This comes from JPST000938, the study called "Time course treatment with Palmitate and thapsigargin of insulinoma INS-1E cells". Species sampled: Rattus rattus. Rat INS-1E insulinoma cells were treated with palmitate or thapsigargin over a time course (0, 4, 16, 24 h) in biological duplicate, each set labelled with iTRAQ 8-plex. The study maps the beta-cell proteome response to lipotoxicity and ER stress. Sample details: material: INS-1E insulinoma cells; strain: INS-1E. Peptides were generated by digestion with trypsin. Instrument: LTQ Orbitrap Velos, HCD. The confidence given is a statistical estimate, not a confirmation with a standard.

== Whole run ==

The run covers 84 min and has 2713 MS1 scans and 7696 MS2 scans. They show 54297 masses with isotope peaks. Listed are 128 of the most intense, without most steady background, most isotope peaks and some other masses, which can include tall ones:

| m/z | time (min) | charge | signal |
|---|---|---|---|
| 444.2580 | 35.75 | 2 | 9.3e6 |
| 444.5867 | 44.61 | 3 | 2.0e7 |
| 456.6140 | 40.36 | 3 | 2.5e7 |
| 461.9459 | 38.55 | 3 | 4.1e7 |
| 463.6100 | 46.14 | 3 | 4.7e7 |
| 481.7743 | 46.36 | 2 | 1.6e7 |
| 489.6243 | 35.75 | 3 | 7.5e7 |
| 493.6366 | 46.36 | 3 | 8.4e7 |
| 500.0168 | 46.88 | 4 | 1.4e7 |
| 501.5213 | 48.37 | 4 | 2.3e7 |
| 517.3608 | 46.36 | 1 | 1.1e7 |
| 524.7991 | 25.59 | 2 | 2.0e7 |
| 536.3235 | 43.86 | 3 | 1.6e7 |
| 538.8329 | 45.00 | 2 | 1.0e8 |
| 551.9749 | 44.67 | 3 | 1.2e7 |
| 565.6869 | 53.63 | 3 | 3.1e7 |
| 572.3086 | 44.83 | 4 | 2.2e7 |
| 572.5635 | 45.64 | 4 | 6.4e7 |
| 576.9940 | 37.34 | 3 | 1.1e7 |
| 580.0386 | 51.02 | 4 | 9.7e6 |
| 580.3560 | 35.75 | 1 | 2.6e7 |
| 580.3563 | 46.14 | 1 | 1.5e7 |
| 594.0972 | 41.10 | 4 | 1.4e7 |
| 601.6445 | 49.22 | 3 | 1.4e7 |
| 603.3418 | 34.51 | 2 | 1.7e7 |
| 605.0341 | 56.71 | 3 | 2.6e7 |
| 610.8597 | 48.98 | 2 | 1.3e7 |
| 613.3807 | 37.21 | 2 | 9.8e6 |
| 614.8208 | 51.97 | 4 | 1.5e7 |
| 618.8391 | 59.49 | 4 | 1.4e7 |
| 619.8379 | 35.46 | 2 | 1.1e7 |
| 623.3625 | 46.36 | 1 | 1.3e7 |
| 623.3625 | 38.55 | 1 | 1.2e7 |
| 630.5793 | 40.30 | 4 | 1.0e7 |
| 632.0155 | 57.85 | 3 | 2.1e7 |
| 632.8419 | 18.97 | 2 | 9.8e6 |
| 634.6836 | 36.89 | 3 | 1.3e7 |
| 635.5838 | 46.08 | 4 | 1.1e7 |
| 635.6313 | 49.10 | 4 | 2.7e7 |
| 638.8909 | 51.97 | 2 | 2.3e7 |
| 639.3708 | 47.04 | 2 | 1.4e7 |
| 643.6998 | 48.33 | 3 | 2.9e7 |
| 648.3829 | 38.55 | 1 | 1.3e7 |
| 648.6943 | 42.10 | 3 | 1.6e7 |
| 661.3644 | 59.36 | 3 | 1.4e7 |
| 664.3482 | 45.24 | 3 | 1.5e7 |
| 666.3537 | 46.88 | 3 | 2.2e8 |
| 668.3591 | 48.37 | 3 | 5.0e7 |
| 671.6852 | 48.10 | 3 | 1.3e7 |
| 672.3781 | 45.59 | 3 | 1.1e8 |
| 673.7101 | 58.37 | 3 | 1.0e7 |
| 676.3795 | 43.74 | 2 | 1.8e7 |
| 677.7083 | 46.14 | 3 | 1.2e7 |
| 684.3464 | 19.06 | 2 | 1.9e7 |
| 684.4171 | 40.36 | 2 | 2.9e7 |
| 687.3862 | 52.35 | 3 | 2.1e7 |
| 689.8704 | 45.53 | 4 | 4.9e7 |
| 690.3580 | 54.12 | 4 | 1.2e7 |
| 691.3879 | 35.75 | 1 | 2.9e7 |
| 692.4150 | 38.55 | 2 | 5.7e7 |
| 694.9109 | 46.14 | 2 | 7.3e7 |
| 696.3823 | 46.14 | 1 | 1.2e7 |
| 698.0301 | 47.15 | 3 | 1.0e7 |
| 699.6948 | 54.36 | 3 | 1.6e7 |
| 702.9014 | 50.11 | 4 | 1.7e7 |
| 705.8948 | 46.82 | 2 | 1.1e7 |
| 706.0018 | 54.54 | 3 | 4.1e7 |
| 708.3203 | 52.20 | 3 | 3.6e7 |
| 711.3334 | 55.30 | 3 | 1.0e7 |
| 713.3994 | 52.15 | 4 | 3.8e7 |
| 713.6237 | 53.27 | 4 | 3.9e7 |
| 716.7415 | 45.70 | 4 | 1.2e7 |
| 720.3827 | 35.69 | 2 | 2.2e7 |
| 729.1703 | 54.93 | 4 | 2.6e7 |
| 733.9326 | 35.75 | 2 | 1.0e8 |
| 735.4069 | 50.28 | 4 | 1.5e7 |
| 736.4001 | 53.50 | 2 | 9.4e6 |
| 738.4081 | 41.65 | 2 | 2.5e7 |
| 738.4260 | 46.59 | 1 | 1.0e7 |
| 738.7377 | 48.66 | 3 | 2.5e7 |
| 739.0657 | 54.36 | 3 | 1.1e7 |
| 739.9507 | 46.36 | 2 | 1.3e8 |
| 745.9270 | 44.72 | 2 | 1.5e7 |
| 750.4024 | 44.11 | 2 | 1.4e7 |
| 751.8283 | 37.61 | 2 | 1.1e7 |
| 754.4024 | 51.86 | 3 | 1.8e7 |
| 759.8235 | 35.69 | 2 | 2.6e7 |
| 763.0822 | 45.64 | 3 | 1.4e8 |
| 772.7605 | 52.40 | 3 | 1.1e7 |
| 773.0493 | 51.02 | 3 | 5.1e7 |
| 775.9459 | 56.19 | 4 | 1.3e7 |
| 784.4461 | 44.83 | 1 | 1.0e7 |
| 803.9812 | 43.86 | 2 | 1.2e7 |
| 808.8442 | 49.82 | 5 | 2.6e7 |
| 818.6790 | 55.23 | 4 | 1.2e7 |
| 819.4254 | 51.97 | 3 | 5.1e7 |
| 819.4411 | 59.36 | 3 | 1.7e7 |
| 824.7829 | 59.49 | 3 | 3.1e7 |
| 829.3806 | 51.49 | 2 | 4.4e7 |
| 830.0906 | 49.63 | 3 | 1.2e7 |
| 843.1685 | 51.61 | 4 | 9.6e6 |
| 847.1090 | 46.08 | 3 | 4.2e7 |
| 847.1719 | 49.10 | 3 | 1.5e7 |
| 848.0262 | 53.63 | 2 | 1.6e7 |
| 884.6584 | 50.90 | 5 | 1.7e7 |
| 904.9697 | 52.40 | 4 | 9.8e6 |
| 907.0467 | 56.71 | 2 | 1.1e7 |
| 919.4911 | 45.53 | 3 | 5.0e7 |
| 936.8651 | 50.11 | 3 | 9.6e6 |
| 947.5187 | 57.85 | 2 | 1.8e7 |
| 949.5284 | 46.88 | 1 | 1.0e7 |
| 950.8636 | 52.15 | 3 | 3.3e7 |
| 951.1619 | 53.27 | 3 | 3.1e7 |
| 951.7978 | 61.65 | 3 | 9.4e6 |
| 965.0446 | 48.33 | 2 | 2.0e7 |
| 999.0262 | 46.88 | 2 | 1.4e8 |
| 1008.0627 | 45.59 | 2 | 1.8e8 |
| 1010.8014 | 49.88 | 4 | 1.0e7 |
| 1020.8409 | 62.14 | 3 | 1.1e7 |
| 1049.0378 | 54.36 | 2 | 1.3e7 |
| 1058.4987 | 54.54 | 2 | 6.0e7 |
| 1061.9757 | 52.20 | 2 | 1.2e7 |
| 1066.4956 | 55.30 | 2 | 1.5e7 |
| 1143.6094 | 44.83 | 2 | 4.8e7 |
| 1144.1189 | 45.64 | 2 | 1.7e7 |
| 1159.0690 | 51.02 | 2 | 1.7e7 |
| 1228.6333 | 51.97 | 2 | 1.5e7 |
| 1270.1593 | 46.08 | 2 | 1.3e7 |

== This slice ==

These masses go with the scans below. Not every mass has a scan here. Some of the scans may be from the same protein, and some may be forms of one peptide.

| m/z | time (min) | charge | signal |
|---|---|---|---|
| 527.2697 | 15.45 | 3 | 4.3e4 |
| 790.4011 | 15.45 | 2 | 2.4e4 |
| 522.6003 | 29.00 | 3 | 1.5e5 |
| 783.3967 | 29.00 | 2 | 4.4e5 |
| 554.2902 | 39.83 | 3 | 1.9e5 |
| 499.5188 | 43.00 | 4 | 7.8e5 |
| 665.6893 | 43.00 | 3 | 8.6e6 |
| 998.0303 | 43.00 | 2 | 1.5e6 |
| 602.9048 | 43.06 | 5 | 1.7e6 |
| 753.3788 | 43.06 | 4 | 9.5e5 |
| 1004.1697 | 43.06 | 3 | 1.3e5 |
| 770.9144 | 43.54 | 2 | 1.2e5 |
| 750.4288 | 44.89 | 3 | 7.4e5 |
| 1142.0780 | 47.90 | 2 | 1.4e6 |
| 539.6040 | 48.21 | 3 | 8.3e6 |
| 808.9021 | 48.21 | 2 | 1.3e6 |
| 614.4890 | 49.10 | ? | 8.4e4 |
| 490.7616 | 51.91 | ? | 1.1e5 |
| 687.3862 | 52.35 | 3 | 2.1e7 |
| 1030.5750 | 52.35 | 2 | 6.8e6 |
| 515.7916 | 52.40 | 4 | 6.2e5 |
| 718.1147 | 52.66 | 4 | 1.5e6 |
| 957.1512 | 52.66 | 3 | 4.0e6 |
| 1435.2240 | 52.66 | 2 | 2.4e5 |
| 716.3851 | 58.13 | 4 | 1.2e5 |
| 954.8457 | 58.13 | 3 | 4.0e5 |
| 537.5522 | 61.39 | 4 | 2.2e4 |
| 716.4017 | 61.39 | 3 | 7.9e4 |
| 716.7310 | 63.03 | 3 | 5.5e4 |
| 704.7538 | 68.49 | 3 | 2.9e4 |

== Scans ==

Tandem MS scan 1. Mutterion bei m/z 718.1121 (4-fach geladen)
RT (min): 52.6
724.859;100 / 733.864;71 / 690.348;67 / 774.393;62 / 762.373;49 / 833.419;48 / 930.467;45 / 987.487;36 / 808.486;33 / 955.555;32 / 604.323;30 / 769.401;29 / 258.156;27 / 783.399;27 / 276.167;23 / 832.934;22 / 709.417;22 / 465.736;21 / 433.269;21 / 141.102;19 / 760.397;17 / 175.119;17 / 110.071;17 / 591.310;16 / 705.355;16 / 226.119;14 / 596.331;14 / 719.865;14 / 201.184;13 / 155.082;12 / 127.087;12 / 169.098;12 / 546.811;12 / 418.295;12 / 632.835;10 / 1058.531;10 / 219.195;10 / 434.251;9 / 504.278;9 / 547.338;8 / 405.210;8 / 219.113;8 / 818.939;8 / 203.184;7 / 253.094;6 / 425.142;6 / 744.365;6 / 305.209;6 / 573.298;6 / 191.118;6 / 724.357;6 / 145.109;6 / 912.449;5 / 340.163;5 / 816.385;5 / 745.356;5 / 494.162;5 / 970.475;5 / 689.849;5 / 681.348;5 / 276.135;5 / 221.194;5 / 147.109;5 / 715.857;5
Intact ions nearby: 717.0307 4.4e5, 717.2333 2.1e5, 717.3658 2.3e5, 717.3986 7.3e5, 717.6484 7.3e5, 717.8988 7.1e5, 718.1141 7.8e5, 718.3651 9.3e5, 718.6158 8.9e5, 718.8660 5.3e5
Interpretation: [iTRAQ8plex]-QYLVFHDGDSVVFAGPAGNSVETR - very strong
From: Acylamino-acid-releasing enzyme (Apeh, P13676, Rattus norvegicus)
Assignments: y1 +R at 175.119, y2 +T at 276.167, y3 +E at 405.210, y4 +V at 504.278, y5 +S at 591.310, y6 +N at 705.355, y7 +G at 762.373, y8 +A at 833.419, y9 +P at 930.467, y9^2 at 465.736, y10 +G at 987.487, y11 +A at 1058.531, b1 +[iTRAQ8plex]-Q at 433.269, b2 +Y at 596.331, b3 +L at 709.417, b4 +V at 808.486, b5 +F at 955.555, b6^2 +H at 546.811, b7^2 +D at 604.323, b8^2 +G at 632.835, b9^2 +D at 690.348, b10^2 +S at 733.864, b11^2 +V at 783.399, b12^2 +V at 832.934, y2-H2O at 258.156, y5-H2O at 573.298, y7-H2O at 744.365, y7-NH3 at 745.356, y8-NH3 at 816.385, y9-H2O at 912.449, b9-H2O^2 at 681.348, b10-H2O^2 at 724.859, b11-H2O^2 at 774.393, internal GP-CO at 127.087, internal PA-CO at 141.102, internal GP at 155.082, internal PA at 169.098, internal FA-CO at 191.118, internal FA at 219.113, internal AGP at 226.119, internal HD at 253.094, internal FAG at 276.135, internal PAGN at 340.163, internal HDGD at 425.142, imm. H at 110.071, whole tag at 305.209

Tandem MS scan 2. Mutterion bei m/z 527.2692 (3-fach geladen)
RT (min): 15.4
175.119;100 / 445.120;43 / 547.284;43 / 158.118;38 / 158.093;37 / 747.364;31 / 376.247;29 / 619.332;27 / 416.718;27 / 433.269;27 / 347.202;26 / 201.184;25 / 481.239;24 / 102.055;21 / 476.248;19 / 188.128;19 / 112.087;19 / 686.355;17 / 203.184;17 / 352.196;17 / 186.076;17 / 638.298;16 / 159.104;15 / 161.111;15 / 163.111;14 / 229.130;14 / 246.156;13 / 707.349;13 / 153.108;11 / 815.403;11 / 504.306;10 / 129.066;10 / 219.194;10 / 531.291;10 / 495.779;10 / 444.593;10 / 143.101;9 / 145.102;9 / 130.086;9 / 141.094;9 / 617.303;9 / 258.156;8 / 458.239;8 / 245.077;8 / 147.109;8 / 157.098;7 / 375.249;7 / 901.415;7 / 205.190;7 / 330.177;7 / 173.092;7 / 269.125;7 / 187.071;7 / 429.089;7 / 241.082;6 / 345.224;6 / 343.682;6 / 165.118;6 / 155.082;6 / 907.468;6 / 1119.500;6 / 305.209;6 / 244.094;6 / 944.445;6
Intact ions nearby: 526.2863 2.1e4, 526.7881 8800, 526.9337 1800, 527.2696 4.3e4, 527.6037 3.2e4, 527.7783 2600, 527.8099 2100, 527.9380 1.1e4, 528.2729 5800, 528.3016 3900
Interpretation: [iTRAQ8plex]-AGADEERAETAR - very strong
From: T-complex protein 1 subunit beta (Cct2, Q5XIM9, Rattus norvegicus)
Assignments: y1 +R at 175.119, y2 +A at 246.156, y3 +T at 347.202, y4 +E at 476.248, y5 +A at 547.284, y6^2 +R at 352.196, y7^2 +E at 416.718, y8^2 +E at 481.239, b1 +[iTRAQ8plex]-A at 376.247, b2 +G at 433.269, b3 +A at 504.306, b4 +D at 619.332, b9^2 at 617.303, y1-NH3 at 158.093, y2-NH3 at 229.130, y3-NH3 at 330.177, y4-H2O at 458.239, y6-NH3 at 686.355, y6-NH3^2 at 343.682, y7-NH3 at 815.403, y8-NH3 at 944.445, internal GA at 129.066, internal TA-H2O at 155.082, internal TA at 173.092, internal AD at 187.071, internal GAD at 244.094, internal DE at 245.077, imm. E at 102.055, imm. R-NH3 at 112.087, whole tag at 305.209

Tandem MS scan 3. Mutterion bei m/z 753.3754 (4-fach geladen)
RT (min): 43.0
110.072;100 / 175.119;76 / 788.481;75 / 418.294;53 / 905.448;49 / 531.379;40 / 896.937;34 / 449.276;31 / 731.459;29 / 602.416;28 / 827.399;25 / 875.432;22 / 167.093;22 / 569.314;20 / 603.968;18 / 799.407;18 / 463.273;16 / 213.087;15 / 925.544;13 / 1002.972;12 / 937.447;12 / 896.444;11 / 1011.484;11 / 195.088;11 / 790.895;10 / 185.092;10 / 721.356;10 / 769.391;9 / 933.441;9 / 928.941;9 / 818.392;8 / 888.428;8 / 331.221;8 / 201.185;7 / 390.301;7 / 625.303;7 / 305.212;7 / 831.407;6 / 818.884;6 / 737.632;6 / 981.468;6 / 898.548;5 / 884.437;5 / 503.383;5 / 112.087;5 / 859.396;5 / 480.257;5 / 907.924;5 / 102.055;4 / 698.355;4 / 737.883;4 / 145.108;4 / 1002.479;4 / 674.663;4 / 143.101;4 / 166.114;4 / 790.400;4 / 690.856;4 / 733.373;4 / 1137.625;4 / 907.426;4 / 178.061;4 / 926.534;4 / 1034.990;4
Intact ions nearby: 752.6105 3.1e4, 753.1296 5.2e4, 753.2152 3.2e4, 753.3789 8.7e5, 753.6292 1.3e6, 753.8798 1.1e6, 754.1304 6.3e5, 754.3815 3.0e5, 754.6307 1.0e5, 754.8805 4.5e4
Interpretation: [iTRAQ8plex]-LLAEGHPDPDAELQRM[Oxidation]EQEAERR - very strong
From: RNA-binding protein 25 (Rbm25, A0A8I6GMR5, Rattus norvegicus)
Assignments: y1 +R at 175.119, y2 +R at 331.221, y2^2 at 166.114, y13^2 at 831.407, y15^2 +PD at 937.447, y15^3 at 625.303, b1 +[iTRAQ8plex]-L at 418.294, b2 +L at 531.379, b3 +A at 602.416, b4 +E at 731.459, b5 +G at 788.481, b6 +H at 925.544, b6^2 at 463.273, b8 +PD at 1137.625, b8^2 at 569.314, b19^3 at 827.399, y13-CH4SO^2 at 799.407, y15-CH4SO^2 at 905.448, y15-NH3^2 at 928.941, a1 at 390.301, a2 at 503.383, internal GH-CO at 167.093, internal PD-CO at 185.092, internal GH at 195.088, internal PD at 213.087, imm. E at 102.055, imm. H at 110.072, imm. R-NH3 at 112.087, whole tag at 305.212, b6 iso1 at 926.534

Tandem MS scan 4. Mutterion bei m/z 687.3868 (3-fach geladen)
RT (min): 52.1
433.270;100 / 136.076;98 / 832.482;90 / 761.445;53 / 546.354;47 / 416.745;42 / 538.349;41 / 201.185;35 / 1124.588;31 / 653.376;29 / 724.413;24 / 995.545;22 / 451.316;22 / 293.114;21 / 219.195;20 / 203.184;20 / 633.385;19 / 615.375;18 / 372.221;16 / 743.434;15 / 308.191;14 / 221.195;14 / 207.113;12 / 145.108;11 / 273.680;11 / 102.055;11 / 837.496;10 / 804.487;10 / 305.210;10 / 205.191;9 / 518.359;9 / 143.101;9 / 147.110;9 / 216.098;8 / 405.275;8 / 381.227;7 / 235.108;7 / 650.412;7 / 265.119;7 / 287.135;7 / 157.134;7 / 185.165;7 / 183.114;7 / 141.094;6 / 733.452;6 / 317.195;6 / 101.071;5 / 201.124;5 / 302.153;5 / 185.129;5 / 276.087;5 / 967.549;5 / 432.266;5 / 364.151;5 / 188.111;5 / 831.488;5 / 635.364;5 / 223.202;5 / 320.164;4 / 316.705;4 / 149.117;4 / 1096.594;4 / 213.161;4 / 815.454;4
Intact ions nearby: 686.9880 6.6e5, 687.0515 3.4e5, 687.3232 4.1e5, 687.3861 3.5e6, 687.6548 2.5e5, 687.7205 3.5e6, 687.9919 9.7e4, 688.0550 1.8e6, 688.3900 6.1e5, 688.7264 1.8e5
Interpretation: [iTRAQ8plex]-QISQAYEVLADSK[iTRAQ8plex] - very strong
From: DnaJ homolog subfamily A member 1 (Dnaja1, P63036, Rattus norvegicus)
Assignments: y1 +K[iTRAQ8plex] at 451.316, y2 +S at 538.349, y3 +D at 653.376, y4 +A at 724.413, y5 +L at 837.496, b1 +[iTRAQ8plex]-Q at 433.270, b2 +I at 546.354, b3 +S at 633.385, b4 +Q at 761.445, b5 +A at 832.482, b6 +Y at 995.545, b7 +E at 1124.588, y3-H2O at 635.364, b3-H2O at 615.375, b4-H2O at 743.434, b5-NH3 at 815.454, a1 at 405.275, a2 at 518.359, a4 at 733.452, a5 at 804.487, a6 at 967.549, a7 at 1096.594, internal LA-CO at 157.134, internal IS-H2O at 183.114, internal LA at 185.129, internal VL-CO at 185.165, internal IS at 201.124, internal AY-CO at 207.113, internal VL at 213.161, internal SQ at 216.098, internal AY at 235.108, internal YE-CO at 265.119, internal SQA at 287.135, internal YE at 293.114, internal AYE at 364.151, imm. Q at 101.071, imm. E at 102.055, imm. Y at 136.076, whole tag at 305.210

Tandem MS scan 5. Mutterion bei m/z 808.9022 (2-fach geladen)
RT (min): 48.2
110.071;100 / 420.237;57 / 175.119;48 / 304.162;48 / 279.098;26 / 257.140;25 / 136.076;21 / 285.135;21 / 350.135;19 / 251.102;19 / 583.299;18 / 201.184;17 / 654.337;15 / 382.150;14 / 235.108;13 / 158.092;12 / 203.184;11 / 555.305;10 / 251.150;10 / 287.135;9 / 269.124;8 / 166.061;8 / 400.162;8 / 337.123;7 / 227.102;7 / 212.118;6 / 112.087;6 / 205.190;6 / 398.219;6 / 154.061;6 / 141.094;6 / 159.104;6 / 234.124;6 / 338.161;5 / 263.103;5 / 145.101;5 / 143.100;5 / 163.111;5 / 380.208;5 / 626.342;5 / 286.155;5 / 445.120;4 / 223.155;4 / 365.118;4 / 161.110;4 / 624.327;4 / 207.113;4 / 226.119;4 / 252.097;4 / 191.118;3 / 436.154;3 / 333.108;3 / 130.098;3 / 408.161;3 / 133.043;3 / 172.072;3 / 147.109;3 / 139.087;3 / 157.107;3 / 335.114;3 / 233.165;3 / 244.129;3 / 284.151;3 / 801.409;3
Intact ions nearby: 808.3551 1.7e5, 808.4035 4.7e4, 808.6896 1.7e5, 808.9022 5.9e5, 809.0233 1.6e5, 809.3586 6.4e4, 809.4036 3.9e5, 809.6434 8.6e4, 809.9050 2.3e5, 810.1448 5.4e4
Interpretation: [iTRAQ8plex]-DYAFIHFDER - very strong
From: Heterogeneous nuclear ribonucleoprotein Q (Syncrip, A0A0G2K9J1, Rattus norvegicus)
Assignments: y1 +R at 175.119, y2 +E at 304.162, b1 +[iTRAQ8plex]-D at 420.237, b2 +Y at 583.299, b3 +A at 654.337, b4 +F at 801.409, y1-H2O at 157.107, y1-NH3 at 158.092, y2-H2O at 286.155, y2-NH3 at 287.135, a2 at 555.305, a3 at 626.342, internal YA-CO at 207.113, internal IH-CO at 223.155, internal YA at 235.108, internal IH at 251.150, internal HF-CO at 257.140, internal FD at 263.103, internal HF at 285.135, internal FIH at 398.219, internal HFD at 400.162, imm. H at 110.071, imm. R-NH3 at 112.087, imm. Y at 136.076

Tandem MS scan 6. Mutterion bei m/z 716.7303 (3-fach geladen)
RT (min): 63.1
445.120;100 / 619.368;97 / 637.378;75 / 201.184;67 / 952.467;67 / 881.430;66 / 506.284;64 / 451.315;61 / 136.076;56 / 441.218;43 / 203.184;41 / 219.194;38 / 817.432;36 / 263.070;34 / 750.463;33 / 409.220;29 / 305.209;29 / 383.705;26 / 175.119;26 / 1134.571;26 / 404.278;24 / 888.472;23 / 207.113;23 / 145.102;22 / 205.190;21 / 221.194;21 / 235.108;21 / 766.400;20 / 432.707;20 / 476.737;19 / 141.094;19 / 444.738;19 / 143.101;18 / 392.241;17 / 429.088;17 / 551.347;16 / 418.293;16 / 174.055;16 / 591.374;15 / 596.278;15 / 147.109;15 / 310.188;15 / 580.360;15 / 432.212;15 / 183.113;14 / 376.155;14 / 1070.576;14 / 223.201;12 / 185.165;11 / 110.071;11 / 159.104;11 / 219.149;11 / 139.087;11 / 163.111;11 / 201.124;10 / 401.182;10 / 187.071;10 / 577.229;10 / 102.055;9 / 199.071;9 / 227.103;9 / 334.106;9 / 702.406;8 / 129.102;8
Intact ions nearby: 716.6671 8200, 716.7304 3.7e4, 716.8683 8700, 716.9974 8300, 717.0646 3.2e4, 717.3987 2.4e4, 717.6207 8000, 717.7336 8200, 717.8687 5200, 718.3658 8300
Interpretation: [iTRAQ8plex]-SNLM[Oxidation]DAISFVLGEK[iTRAQ8plex] - very strong
From: Structural maintenance of chromosomes protein 1A (Smc1a, Q9Z1M9, Rattus norvegicus)
Assignments: y1 +K[iTRAQ8plex] at 451.315, y2 +E at 580.360, y3 +G at 637.378, y4 +L at 750.463, b1 +[iTRAQ8plex]-S at 392.241, b2 +N at 506.284, b3 +L at 619.368, b4 +M[Oxidation] at 766.400, b5 +D at 881.430, b6 +A at 952.467, y3-H2O^2 at 310.188, b4-CH4SO at 702.406, b5-CH4SO at 817.432, b6-CH4SO at 888.472, b8-H2O at 1134.571, a3 at 591.374, internal M[Oxidation]DA at 334.106, internal LM[Oxidation]D at 376.155, imm. E at 102.055, whole tag at 305.209

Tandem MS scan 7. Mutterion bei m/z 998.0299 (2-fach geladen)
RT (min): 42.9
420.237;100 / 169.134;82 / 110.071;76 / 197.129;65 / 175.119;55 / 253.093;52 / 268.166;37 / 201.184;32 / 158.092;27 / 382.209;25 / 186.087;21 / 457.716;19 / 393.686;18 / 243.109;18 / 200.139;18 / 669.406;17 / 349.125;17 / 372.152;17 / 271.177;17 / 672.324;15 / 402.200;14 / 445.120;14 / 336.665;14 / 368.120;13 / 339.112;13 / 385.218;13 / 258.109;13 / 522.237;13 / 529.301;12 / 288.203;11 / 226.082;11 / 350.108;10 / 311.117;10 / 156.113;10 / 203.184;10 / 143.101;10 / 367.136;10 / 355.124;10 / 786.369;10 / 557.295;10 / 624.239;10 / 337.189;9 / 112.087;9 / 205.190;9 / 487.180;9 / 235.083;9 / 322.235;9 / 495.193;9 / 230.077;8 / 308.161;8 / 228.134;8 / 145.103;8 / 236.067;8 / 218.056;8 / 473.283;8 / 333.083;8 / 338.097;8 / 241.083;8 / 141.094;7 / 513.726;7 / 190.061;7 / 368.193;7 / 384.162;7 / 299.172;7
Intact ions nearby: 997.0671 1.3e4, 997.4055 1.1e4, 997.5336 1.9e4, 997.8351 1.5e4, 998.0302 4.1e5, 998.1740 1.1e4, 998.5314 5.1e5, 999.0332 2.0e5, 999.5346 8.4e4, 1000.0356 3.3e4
Interpretation: [iTRAQ8plex]-DHDNQEIAVPVANLR - very strong
From: Nucleoplasmin-3 (Npm3, D3ZYK9, Rattus norvegicus)
Assignments: y1 +R at 175.119, y2 +L at 288.203, y4 +AN at 473.283, y6 +PV at 669.406, b1 +[iTRAQ8plex]-D at 420.237, b2 +H at 557.295, b3 +D at 672.324, b4 +N at 786.369, y1-NH3 at 158.092, y2-NH3 at 271.177, y3-NH3 at 385.218, a2 at 529.301, internal AVP at 268.166, internal ANL at 299.172, internal HDN at 367.136, internal NQE at 372.152, internal PVAN at 382.209, internal DNQE at 487.180, internal HDNQ at 495.193, imm. H at 110.071, imm. R-NH3 at 112.087

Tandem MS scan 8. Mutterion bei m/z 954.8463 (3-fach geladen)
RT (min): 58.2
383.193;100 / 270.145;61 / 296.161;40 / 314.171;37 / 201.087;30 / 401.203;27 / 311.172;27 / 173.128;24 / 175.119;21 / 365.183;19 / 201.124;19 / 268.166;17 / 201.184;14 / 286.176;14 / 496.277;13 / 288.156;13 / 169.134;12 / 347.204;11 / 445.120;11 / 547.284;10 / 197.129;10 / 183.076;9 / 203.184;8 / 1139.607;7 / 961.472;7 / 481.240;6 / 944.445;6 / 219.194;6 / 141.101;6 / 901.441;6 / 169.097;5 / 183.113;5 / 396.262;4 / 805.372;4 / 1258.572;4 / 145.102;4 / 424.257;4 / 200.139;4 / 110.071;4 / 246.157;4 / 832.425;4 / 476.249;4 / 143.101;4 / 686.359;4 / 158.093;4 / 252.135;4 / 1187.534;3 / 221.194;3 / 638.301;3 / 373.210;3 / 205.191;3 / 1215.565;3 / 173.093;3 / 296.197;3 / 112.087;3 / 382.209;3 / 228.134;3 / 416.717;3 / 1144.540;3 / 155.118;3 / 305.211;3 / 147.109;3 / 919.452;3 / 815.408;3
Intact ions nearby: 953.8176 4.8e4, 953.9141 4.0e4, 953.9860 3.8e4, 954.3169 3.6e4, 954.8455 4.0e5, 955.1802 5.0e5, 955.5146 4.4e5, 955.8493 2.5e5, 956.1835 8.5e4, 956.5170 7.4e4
Relative to scan 2, the neutral mass is about 1282.73 Da heavier. Recurring here: that scan's y1, y2, y3, y4, y5, y7^2 and y8^2.
Interpretation: [Acetyl]-ASLSLAPVNIFK[iTRAQ8plex]AGADEERAETAR - very strong
From: T-complex protein 1 subunit beta (Cct2, Q5XIM9, Rattus norvegicus)
Assignments: y1 +R at 175.119, y2 +A at 246.157, y3 +T at 347.204, y4 +E at 476.249, y5 +A at 547.284, y7 +ER at 832.425, y7^2 at 416.717, y8 +E at 961.472, y8^2 at 481.240, y12^2 at 638.301, y18^2 at 1139.607, b2 +[Acetyl]-AS at 201.087, b3 +L at 314.171, b4 +S at 401.203, y1-NH3 at 158.093, y6-NH3 at 686.359, y7-NH3 at 815.408, y8-NH3 at 944.445, y11-NH3 at 1187.534, y12-NH3 at 1258.572, b2-H2O at 183.076, b3-H2O at 296.161, b4-H2O at 383.193, b5-H2O at 496.277, a2 at 173.093, a3 at 286.176, a4 at 373.210, internal AP-CO at 141.101, internal AP at 169.097, internal PV-CO at 169.134, internal SL-CO at 173.128, internal SL-H2O at 183.113, internal PV at 197.129, internal NI-CO at 200.139, internal SL at 201.124, internal NI at 228.134, internal APV at 268.166, internal SLS-H2O at 270.145, internal SLS at 288.156, internal PVN at 311.172, internal APVN at 382.209, internal PVNI at 424.257, imm. R-NH3 at 112.087, whole tag at 305.211

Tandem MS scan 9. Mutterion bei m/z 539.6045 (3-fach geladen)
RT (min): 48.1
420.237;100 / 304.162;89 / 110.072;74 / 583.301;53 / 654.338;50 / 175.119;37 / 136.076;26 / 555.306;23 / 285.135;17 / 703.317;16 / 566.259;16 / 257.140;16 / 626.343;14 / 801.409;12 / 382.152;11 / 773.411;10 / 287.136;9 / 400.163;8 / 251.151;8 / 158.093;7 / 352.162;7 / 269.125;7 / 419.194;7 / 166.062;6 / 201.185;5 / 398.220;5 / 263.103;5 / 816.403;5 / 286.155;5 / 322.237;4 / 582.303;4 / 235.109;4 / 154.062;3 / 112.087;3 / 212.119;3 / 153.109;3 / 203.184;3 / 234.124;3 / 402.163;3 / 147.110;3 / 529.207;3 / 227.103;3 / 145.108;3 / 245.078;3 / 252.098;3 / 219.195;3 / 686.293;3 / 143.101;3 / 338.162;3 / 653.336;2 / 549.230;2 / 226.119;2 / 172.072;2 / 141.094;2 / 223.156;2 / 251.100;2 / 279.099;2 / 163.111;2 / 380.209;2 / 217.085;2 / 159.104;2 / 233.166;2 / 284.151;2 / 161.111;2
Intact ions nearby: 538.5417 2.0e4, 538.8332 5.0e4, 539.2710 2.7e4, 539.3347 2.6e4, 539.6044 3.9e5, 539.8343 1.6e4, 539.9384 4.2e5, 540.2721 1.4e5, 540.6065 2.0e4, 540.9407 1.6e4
The same neutral mass as scan 5, in a different charge state and at about the same time. Recurring here: scan 5's b1, b2, b3, b4, y1 and y2.
Interpretation: [iTRAQ8plex]-DYAFIHFDER - very strong
From: Heterogeneous nuclear ribonucleoprotein Q (Syncrip, A0A0G2K9J1, Rattus norvegicus)
Assignments: y1 +R at 175.119, y2 +E at 304.162, y3 +D at 419.194, y4 +F at 566.259, y5 +H at 703.317, y5^2 at 352.162, y6 +I at 816.403, b1 +[iTRAQ8plex]-D at 420.237, b2 +Y at 583.301, b3 +A at 654.338, b4 +F at 801.409, y1-NH3 at 158.093, y2-H2O at 286.155, y2-NH3 at 287.136, y3-NH3 at 402.163, y4-NH3 at 549.230, y5-NH3 at 686.293, a2 at 555.306, a3 at 626.343, a4 at 773.411, internal DE-CO at 217.085, internal IH-CO at 223.156, internal YA at 235.109, internal DE at 245.078, internal IH at 251.151, internal HF-CO at 257.140, internal FD at 263.103, internal HF at 285.135, internal FIH at 398.220, internal HFD at 400.163, internal HFDE at 529.207, imm. H at 110.072, imm. R-NH3 at 112.087, imm. Y at 136.076

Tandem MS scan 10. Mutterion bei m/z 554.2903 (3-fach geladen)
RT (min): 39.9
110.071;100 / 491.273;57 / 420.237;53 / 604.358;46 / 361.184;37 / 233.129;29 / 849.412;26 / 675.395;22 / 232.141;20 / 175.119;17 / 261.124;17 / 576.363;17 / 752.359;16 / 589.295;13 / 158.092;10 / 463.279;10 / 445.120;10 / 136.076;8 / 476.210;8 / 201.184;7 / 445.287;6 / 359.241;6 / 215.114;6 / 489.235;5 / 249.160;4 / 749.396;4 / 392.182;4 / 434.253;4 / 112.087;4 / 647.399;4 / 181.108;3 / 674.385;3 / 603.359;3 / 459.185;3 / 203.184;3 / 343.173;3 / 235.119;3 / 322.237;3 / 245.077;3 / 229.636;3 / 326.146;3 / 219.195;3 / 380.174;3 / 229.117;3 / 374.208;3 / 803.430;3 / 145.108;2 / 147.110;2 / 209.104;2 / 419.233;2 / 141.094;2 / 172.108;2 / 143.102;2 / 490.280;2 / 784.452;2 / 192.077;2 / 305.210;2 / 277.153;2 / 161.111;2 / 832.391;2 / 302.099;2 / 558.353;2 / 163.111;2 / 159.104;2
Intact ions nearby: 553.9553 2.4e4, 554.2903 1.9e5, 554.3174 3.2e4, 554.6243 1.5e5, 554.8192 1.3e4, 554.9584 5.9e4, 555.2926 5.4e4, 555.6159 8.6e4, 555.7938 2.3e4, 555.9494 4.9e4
Interpretation: [iTRAQ8plex]-DALAHPYLDEGR - very strong
From: Serine/threonine-protein kinase NLK (Nlk, D3ZSZ3, Rattus norvegicus)
Assignments: y1 +R at 175.119, y2 +G at 232.141, y3 +E at 361.184, y4 +D at 476.210, y5 +L at 589.295, y6 +Y at 752.359, y7 +P at 849.412, b1 +[iTRAQ8plex]-D at 420.237, b2 +A at 491.273, b3 +L at 604.358, b4 +A at 675.395, y1-NH3 at 158.092, y2-NH3 at 215.114, y3-H2O at 343.173, y4-NH3 at 459.185, y7-NH3 at 832.391, a2 at 463.279, a3 at 576.363, a4 at 647.399, internal AH-CO at 181.108, internal AH at 209.104, internal LD at 229.117, internal PY-CO at 233.129, internal HP at 235.119, internal DE at 245.077, internal YL-CO at 249.160, internal PY at 261.124, internal YL at 277.153, internal DEG at 302.099, internal PYL at 374.208, internal YLD at 392.182, internal PYLD at 489.235, imm. H at 110.071, imm. R-NH3 at 112.087, imm. Y at 136.076, whole tag at 305.210

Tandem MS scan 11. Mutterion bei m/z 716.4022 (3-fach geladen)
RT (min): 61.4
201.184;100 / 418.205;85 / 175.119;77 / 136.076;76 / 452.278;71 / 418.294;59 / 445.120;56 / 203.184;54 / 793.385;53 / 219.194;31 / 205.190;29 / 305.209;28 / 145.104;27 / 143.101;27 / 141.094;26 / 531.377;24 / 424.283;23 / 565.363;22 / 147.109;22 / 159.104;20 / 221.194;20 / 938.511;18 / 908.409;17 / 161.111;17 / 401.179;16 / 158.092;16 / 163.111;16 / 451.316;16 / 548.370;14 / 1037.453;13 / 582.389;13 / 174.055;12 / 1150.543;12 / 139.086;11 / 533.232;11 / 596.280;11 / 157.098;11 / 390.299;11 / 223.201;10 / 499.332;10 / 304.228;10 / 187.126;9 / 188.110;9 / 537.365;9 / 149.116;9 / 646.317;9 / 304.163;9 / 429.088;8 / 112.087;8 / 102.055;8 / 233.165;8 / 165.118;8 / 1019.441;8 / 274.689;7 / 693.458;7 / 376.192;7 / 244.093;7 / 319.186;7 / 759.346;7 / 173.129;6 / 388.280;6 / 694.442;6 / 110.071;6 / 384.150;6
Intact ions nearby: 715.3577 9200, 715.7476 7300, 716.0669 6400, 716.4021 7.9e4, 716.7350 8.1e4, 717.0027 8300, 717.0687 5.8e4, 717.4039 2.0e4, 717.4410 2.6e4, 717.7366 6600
Interpretation: [iTRAQ8plex]-FLK[iTRAQ8plex]LEDFLDNER - very strong
From: Serine/threonine-protein kinase N1 (Pkn1, Q63433, Rattus norvegicus)
Assignments: y1 +R at 175.119, y2 +E at 304.163, y3 +N at 418.205, y4 +D at 533.232, y5 +L at 646.317, y6 +F at 793.385, y7 +D at 908.409, y8 +E at 1037.453, y9 +L at 1150.543, b1 +[iTRAQ8plex]-F at 452.278, b2 +L at 565.363, b3^2 +K[iTRAQ8plex] at 499.332, y1-NH3 at 158.092, y3-NH3 at 401.179, y8-H2O at 1019.441, a1 at 424.283, a2 at 537.365, internal DFL at 376.192, imm. E at 102.055, imm. R-NH3 at 112.087, whole tag at 305.209

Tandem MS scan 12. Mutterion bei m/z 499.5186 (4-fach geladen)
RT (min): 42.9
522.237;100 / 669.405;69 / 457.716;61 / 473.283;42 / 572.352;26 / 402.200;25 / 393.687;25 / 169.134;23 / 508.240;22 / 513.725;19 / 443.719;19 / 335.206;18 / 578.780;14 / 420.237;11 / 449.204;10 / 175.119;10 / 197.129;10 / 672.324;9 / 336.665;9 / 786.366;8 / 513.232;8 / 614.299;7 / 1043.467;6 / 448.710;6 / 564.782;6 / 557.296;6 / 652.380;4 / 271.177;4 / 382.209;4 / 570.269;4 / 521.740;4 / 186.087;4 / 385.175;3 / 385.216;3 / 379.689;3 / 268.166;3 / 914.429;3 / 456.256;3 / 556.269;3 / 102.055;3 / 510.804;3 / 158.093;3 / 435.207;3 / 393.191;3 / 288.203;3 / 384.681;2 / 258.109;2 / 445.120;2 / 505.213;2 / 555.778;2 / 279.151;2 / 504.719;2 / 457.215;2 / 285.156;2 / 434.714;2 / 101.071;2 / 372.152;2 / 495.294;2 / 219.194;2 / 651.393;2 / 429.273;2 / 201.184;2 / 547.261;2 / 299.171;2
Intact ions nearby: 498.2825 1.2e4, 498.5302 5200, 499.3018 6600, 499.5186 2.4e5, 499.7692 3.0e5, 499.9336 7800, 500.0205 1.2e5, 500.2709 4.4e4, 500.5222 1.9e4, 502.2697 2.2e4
The same neutral mass as scan 7, in a different charge state and at about the same time. The peaks in common include that scan's b1, b2, b3, b4, y1, y2, y4 and y6.
Interpretation: [iTRAQ8plex]-DHDNQEIAVPVANLR - very strong
From: Nucleoplasmin-3 (Npm3, D3ZYK9, Rattus norvegicus)
Assignments: y1 +R at 175.119, y2 +L at 288.203, y4 +AN at 473.283, y5 +V at 572.352, y6 +P at 669.405, y6^2 at 335.206, b1 +[iTRAQ8plex]-D at 420.237, b2 +H at 557.296, b2^2 at 279.151, b3 +D at 672.324, b3^2 at 336.665, b4 +N at 786.366, b4^2 at 393.687, b5 +Q at 914.429, b5^2 at 457.716, b6 +E at 1043.467, b6^2 at 522.237, b7^2 +I at 578.780, b8^2 +A at 614.299, y1-NH3 at 158.093, y2-NH3 at 271.177, y3-NH3 at 385.216, y4-NH3 at 456.256, y6-NH3 at 652.380, b4-H2O^2 at 384.681, b4-NH3^2 at 385.175, b5-H2O^2 at 448.710, b5-NH3^2 at 449.204, b6-H2O^2 at 513.232, b6-NH3^2 at 513.725, b7-NH3^2 at 570.269, internal VP-CO at 169.134, internal AN at 186.087, internal VP at 197.129, internal QE at 258.109, internal AVP at 268.166, internal VAN at 285.156, internal ANL at 299.171, internal NQE at 372.152, internal PVAN at 382.209, internal PVANL at 495.294, imm. Q at 101.071, imm. E at 102.055

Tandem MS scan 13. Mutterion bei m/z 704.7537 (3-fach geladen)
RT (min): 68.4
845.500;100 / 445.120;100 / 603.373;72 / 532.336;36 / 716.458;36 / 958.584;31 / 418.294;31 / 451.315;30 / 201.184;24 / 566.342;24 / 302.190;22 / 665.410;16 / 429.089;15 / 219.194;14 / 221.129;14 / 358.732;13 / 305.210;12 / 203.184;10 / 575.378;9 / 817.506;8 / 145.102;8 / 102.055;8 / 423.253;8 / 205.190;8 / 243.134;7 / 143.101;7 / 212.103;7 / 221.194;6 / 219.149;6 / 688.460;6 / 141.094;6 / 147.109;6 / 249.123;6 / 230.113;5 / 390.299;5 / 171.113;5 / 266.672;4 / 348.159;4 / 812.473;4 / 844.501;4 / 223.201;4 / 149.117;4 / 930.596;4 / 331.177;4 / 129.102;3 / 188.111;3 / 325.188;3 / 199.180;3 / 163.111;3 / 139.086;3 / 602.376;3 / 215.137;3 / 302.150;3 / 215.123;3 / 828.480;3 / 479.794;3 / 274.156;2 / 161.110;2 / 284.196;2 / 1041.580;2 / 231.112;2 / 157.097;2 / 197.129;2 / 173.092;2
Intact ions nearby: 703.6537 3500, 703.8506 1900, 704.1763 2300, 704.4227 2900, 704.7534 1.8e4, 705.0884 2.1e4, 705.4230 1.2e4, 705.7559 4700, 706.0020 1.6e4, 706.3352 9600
Interpretation: [iTRAQ8plex]-INALELLGATFVDK[iTRAQ8plex] - very strong
From: Protein fem-1 homolog C (Fem1c, A6IWV6, Rattus norvegicus)
Assignments: y1 +K[iTRAQ8plex] at 451.315, y2 +D at 566.342, y3 +V at 665.410, y4 +F at 812.473, y7 +GAT at 1041.580, b1 +[iTRAQ8plex]-I at 418.294, b2 +N at 532.336, b3 +A at 603.373, b4 +L at 716.458, b5 +E at 845.500, b6 +L at 958.584, b5-NH3 at 828.480, a1 at 390.299, a3 at 575.378, a4 at 688.460, a5 at 817.506, a6 at 930.596, internal LG at 171.113, internal AT at 173.092, internal GAT-H2O at 212.103, internal LE-CO at 215.137, internal TF-CO at 221.129, internal GAT at 230.113, internal TF-H2O at 231.112, internal LE at 243.134, internal TF at 249.123, internal LLG at 284.196, imm. E at 102.055, whole tag at 305.210

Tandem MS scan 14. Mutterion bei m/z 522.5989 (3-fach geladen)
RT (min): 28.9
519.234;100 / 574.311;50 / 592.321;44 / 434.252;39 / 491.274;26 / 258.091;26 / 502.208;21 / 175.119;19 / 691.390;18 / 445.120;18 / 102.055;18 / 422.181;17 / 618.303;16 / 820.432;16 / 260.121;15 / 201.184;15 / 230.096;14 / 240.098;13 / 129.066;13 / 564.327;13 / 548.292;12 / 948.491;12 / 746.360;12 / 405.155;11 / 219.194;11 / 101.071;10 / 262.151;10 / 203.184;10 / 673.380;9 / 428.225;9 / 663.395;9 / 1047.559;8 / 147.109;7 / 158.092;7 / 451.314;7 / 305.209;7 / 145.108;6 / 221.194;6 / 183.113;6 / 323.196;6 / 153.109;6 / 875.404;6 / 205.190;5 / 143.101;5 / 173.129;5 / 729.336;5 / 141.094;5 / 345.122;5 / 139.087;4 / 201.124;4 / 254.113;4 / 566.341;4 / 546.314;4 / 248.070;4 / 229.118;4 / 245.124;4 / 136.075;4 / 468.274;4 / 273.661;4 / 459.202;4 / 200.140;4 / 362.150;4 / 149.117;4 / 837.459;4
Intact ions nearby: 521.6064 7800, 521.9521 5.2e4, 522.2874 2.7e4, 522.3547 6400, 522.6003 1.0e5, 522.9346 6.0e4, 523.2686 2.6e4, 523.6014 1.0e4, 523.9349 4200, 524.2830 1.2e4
Interpretation: [iTRAQ8plex]-EGTVEQVPC[Carbamidomethyl]SR - very strong
From: Rab proteins geranylgeranyltransferase component A 1 (Chm, P37727, Rattus norvegicus)
Assignments: y1 +R at 175.119, y2 +S at 262.151, y3 +C[Carbamidomethyl] at 422.181, y4 +P at 519.234, y4^2 at 260.121, y5 +V at 618.303, y6 +Q at 746.360, y7 +E at 875.404, b1 +[iTRAQ8plex]-E at 434.252, b2 +G at 491.274, b3 +T at 592.321, b4 +V at 691.390, b5 +E at 820.432, b6 +Q at 948.491, b7 +V at 1047.559, y1-NH3 at 158.092, y2-NH3 at 245.124, y3-NH3 at 405.155, y4-NH3 at 502.208, y6-NH3 at 729.336, b3-H2O at 574.311, b4-H2O at 673.380, a3 at 564.327, a4 at 663.395, internal TV-CO at 173.129, internal TV-H2O at 183.113, internal TV at 201.124, internal VE at 229.118, internal PC[Carbamidomethyl]-CO at 230.096, internal C[Carbamidomethyl]S at 248.070, internal PC[Carbamidomethyl] at 258.091, internal PC[Carbamidomethyl]S at 345.122, imm. Q at 101.071, imm. E at 102.055, whole tag at 305.209

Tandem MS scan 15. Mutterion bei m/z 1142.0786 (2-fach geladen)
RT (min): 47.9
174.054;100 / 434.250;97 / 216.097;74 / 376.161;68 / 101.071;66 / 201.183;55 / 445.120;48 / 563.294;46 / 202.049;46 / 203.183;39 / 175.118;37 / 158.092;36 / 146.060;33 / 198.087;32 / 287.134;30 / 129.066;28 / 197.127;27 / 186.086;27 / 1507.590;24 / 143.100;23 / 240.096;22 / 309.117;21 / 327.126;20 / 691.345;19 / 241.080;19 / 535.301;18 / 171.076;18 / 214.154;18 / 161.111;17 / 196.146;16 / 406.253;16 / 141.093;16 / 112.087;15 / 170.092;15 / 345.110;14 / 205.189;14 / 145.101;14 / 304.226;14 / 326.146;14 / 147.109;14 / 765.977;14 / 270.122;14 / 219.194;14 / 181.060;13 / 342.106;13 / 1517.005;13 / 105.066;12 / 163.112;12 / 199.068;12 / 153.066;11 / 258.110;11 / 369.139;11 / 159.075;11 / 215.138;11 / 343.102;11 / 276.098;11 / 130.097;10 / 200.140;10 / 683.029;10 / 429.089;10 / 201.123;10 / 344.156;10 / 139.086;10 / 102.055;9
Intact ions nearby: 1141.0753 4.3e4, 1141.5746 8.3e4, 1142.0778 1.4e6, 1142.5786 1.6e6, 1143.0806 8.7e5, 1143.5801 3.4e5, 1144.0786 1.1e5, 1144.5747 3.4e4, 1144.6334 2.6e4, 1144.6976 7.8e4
Interpretation: no confident match

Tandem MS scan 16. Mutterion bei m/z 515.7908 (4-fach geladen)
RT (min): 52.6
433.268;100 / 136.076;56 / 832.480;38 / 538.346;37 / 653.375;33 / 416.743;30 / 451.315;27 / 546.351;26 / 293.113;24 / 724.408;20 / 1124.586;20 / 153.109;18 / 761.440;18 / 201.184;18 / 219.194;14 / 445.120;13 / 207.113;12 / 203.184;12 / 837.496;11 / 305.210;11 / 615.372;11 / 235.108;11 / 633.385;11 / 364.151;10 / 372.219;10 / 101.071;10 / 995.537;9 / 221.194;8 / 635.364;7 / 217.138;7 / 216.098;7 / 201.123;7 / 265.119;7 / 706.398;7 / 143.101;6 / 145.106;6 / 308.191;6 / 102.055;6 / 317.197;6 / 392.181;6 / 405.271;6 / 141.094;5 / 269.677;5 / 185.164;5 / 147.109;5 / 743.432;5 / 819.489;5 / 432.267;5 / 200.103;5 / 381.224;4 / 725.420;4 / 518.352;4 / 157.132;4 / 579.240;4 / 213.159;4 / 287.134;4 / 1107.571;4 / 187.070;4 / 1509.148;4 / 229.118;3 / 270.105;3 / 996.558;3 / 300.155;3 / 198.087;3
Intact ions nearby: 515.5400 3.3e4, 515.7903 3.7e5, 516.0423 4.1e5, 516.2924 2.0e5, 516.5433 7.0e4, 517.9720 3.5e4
The same neutral mass as scan 4, at another charge and at about the same time. Shared peaks include that scan's b5, b6, b7, y1, y2, y3, y4 and y5.
Interpretation: [iTRAQ8plex]-QISQAYEVLADSK[iTRAQ8plex] - very strong
From: DnaJ homolog subfamily A member 1 (Dnaja1, P63036, Rattus norvegicus)
Assignments: y1 +K[iTRAQ8plex] at 451.315, y2 +S at 538.346, y2^2 at 269.677, y3 +D at 653.375, y4 +A at 724.408, y5 +L at 837.496, b1 +[iTRAQ8plex]-Q at 433.268, b2 +I at 546.351, b3 +S at 633.385, b4 +Q at 761.440, b5 +A at 832.480, b6 +Y at 995.537, b7 +E at 1124.586, y3-H2O at 635.364, y4-H2O at 706.398, y5-H2O at 819.489, b3-H2O at 615.372, b4-H2O at 743.432, a1 at 405.271, a2 at 518.352, internal VL-CO at 185.164, internal AD at 187.070, internal SQ-H2O at 198.087, internal QA at 200.103, internal IS at 201.123, internal AY-CO at 207.113, internal VL at 213.159, internal SQ at 216.098, internal EV at 229.118, internal AY at 235.108, internal YE-CO at 265.119, internal SQA at 287.134, internal YE at 293.113, internal LAD at 300.155, internal AYE at 364.151, internal YEV at 392.181, imm. Q at 101.071, imm. E at 102.055, imm. Y at 136.076, whole tag at 305.210, y4 iso1 at 725.420

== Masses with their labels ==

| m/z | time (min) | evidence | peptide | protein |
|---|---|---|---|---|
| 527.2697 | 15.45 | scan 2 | [iTRAQ8plex]-AGADEERAETAR | Cct2 |
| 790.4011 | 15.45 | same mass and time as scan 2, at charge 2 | [iTRAQ8plex]-AGADEERAETAR | Cct2 |
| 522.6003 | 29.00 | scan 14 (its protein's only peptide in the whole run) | [iTRAQ8plex]-EGTVEQVPC[Carbamidomethyl]SR | Chm (rests on one peptide) |
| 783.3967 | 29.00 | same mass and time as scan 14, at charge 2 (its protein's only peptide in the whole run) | [iTRAQ8plex]-EGTVEQVPC[Carbamidomethyl]SR | Chm (rests on one peptide) |
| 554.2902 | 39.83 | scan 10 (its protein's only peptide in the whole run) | [iTRAQ8plex]-DALAHPYLDEGR | Nlk (rests on one peptide) |
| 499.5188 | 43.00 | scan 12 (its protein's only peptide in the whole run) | [iTRAQ8plex]-DHDNQEIAVPVANLR | Npm3 (rests on one peptide) |
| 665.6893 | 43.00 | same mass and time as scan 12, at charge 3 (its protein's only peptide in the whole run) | [iTRAQ8plex]-DHDNQEIAVPVANLR | Npm3 (rests on one peptide) |
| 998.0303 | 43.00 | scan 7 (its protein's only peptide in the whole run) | [iTRAQ8plex]-DHDNQEIAVPVANLR | Npm3 (rests on one peptide) |
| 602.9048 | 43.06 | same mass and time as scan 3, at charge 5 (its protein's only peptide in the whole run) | [iTRAQ8plex]-LLAEGHPDPDAELQRM[Oxidation]EQEAERR | Rbm25 (rests on one peptide) |
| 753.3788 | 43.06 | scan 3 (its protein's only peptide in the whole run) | [iTRAQ8plex]-LLAEGHPDPDAELQRM[Oxidation]EQEAERR | Rbm25 (rests on one peptide) |
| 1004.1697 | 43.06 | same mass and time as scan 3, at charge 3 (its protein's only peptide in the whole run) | [iTRAQ8plex]-LLAEGHPDPDAELQRM[Oxidation]EQEAERR | Rbm25 (rests on one peptide) |
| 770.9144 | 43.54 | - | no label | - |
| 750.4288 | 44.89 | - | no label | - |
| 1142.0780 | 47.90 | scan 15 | no label | - |
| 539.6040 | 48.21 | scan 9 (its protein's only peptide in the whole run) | [iTRAQ8plex]-DYAFIHFDER | Syncrip (rests on one peptide) |
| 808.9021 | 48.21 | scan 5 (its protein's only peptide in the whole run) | [iTRAQ8plex]-DYAFIHFDER | Syncrip (rests on one peptide) |
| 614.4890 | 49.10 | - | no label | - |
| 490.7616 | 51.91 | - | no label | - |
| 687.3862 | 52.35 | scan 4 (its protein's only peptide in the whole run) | [iTRAQ8plex]-QISQAYEVLADSK[iTRAQ8plex] | Dnaja1 (rests on one peptide) |
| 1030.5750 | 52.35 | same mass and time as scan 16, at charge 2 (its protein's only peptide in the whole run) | [iTRAQ8plex]-QISQAYEVLADSK[iTRAQ8plex] | Dnaja1 (rests on one peptide) |
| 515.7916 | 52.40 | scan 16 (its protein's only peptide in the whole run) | [iTRAQ8plex]-QISQAYEVLADSK[iTRAQ8plex] | Dnaja1 (rests on one peptide) |
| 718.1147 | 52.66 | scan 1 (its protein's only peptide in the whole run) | [iTRAQ8plex]-QYLVFHDGDSVVFAGPAGNSVETR | Apeh (rests on one peptide) |
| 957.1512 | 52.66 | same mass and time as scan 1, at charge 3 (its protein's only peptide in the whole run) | [iTRAQ8plex]-QYLVFHDGDSVVFAGPAGNSVETR | Apeh (rests on one peptide) |
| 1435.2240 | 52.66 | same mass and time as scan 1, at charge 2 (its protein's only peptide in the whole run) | [iTRAQ8plex]-QYLVFHDGDSVVFAGPAGNSVETR | Apeh (rests on one peptide) |
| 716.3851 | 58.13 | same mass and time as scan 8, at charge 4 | [Acetyl]-ASLSLAPVNIFK[iTRAQ8plex]AGADEERAETAR | Cct2 |
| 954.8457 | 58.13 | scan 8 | [Acetyl]-ASLSLAPVNIFK[iTRAQ8plex]AGADEERAETAR | Cct2 |
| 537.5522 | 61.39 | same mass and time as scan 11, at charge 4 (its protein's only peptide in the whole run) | [iTRAQ8plex]-FLK[iTRAQ8plex]LEDFLDNER | Pkn1 (rests on one peptide) |
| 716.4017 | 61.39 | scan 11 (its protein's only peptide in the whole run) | [iTRAQ8plex]-FLK[iTRAQ8plex]LEDFLDNER | Pkn1 (rests on one peptide) |
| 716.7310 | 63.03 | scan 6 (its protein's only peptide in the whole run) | [iTRAQ8plex]-SNLM[Oxidation]DAISFVLGEK[iTRAQ8plex] | Smc1a (rests on one peptide) |
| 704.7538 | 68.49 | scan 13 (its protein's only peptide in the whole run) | [iTRAQ8plex]-INALELLGATFVDK[iTRAQ8plex] | Fem1c (rests on one peptide) |

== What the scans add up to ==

- Scans 2 and 8: 2 peptides of T-complex protein 1 subunit beta (Cct2, Q5XIM9, Rattus norvegicus). These scans cover residues 2-25 of its 535 residues.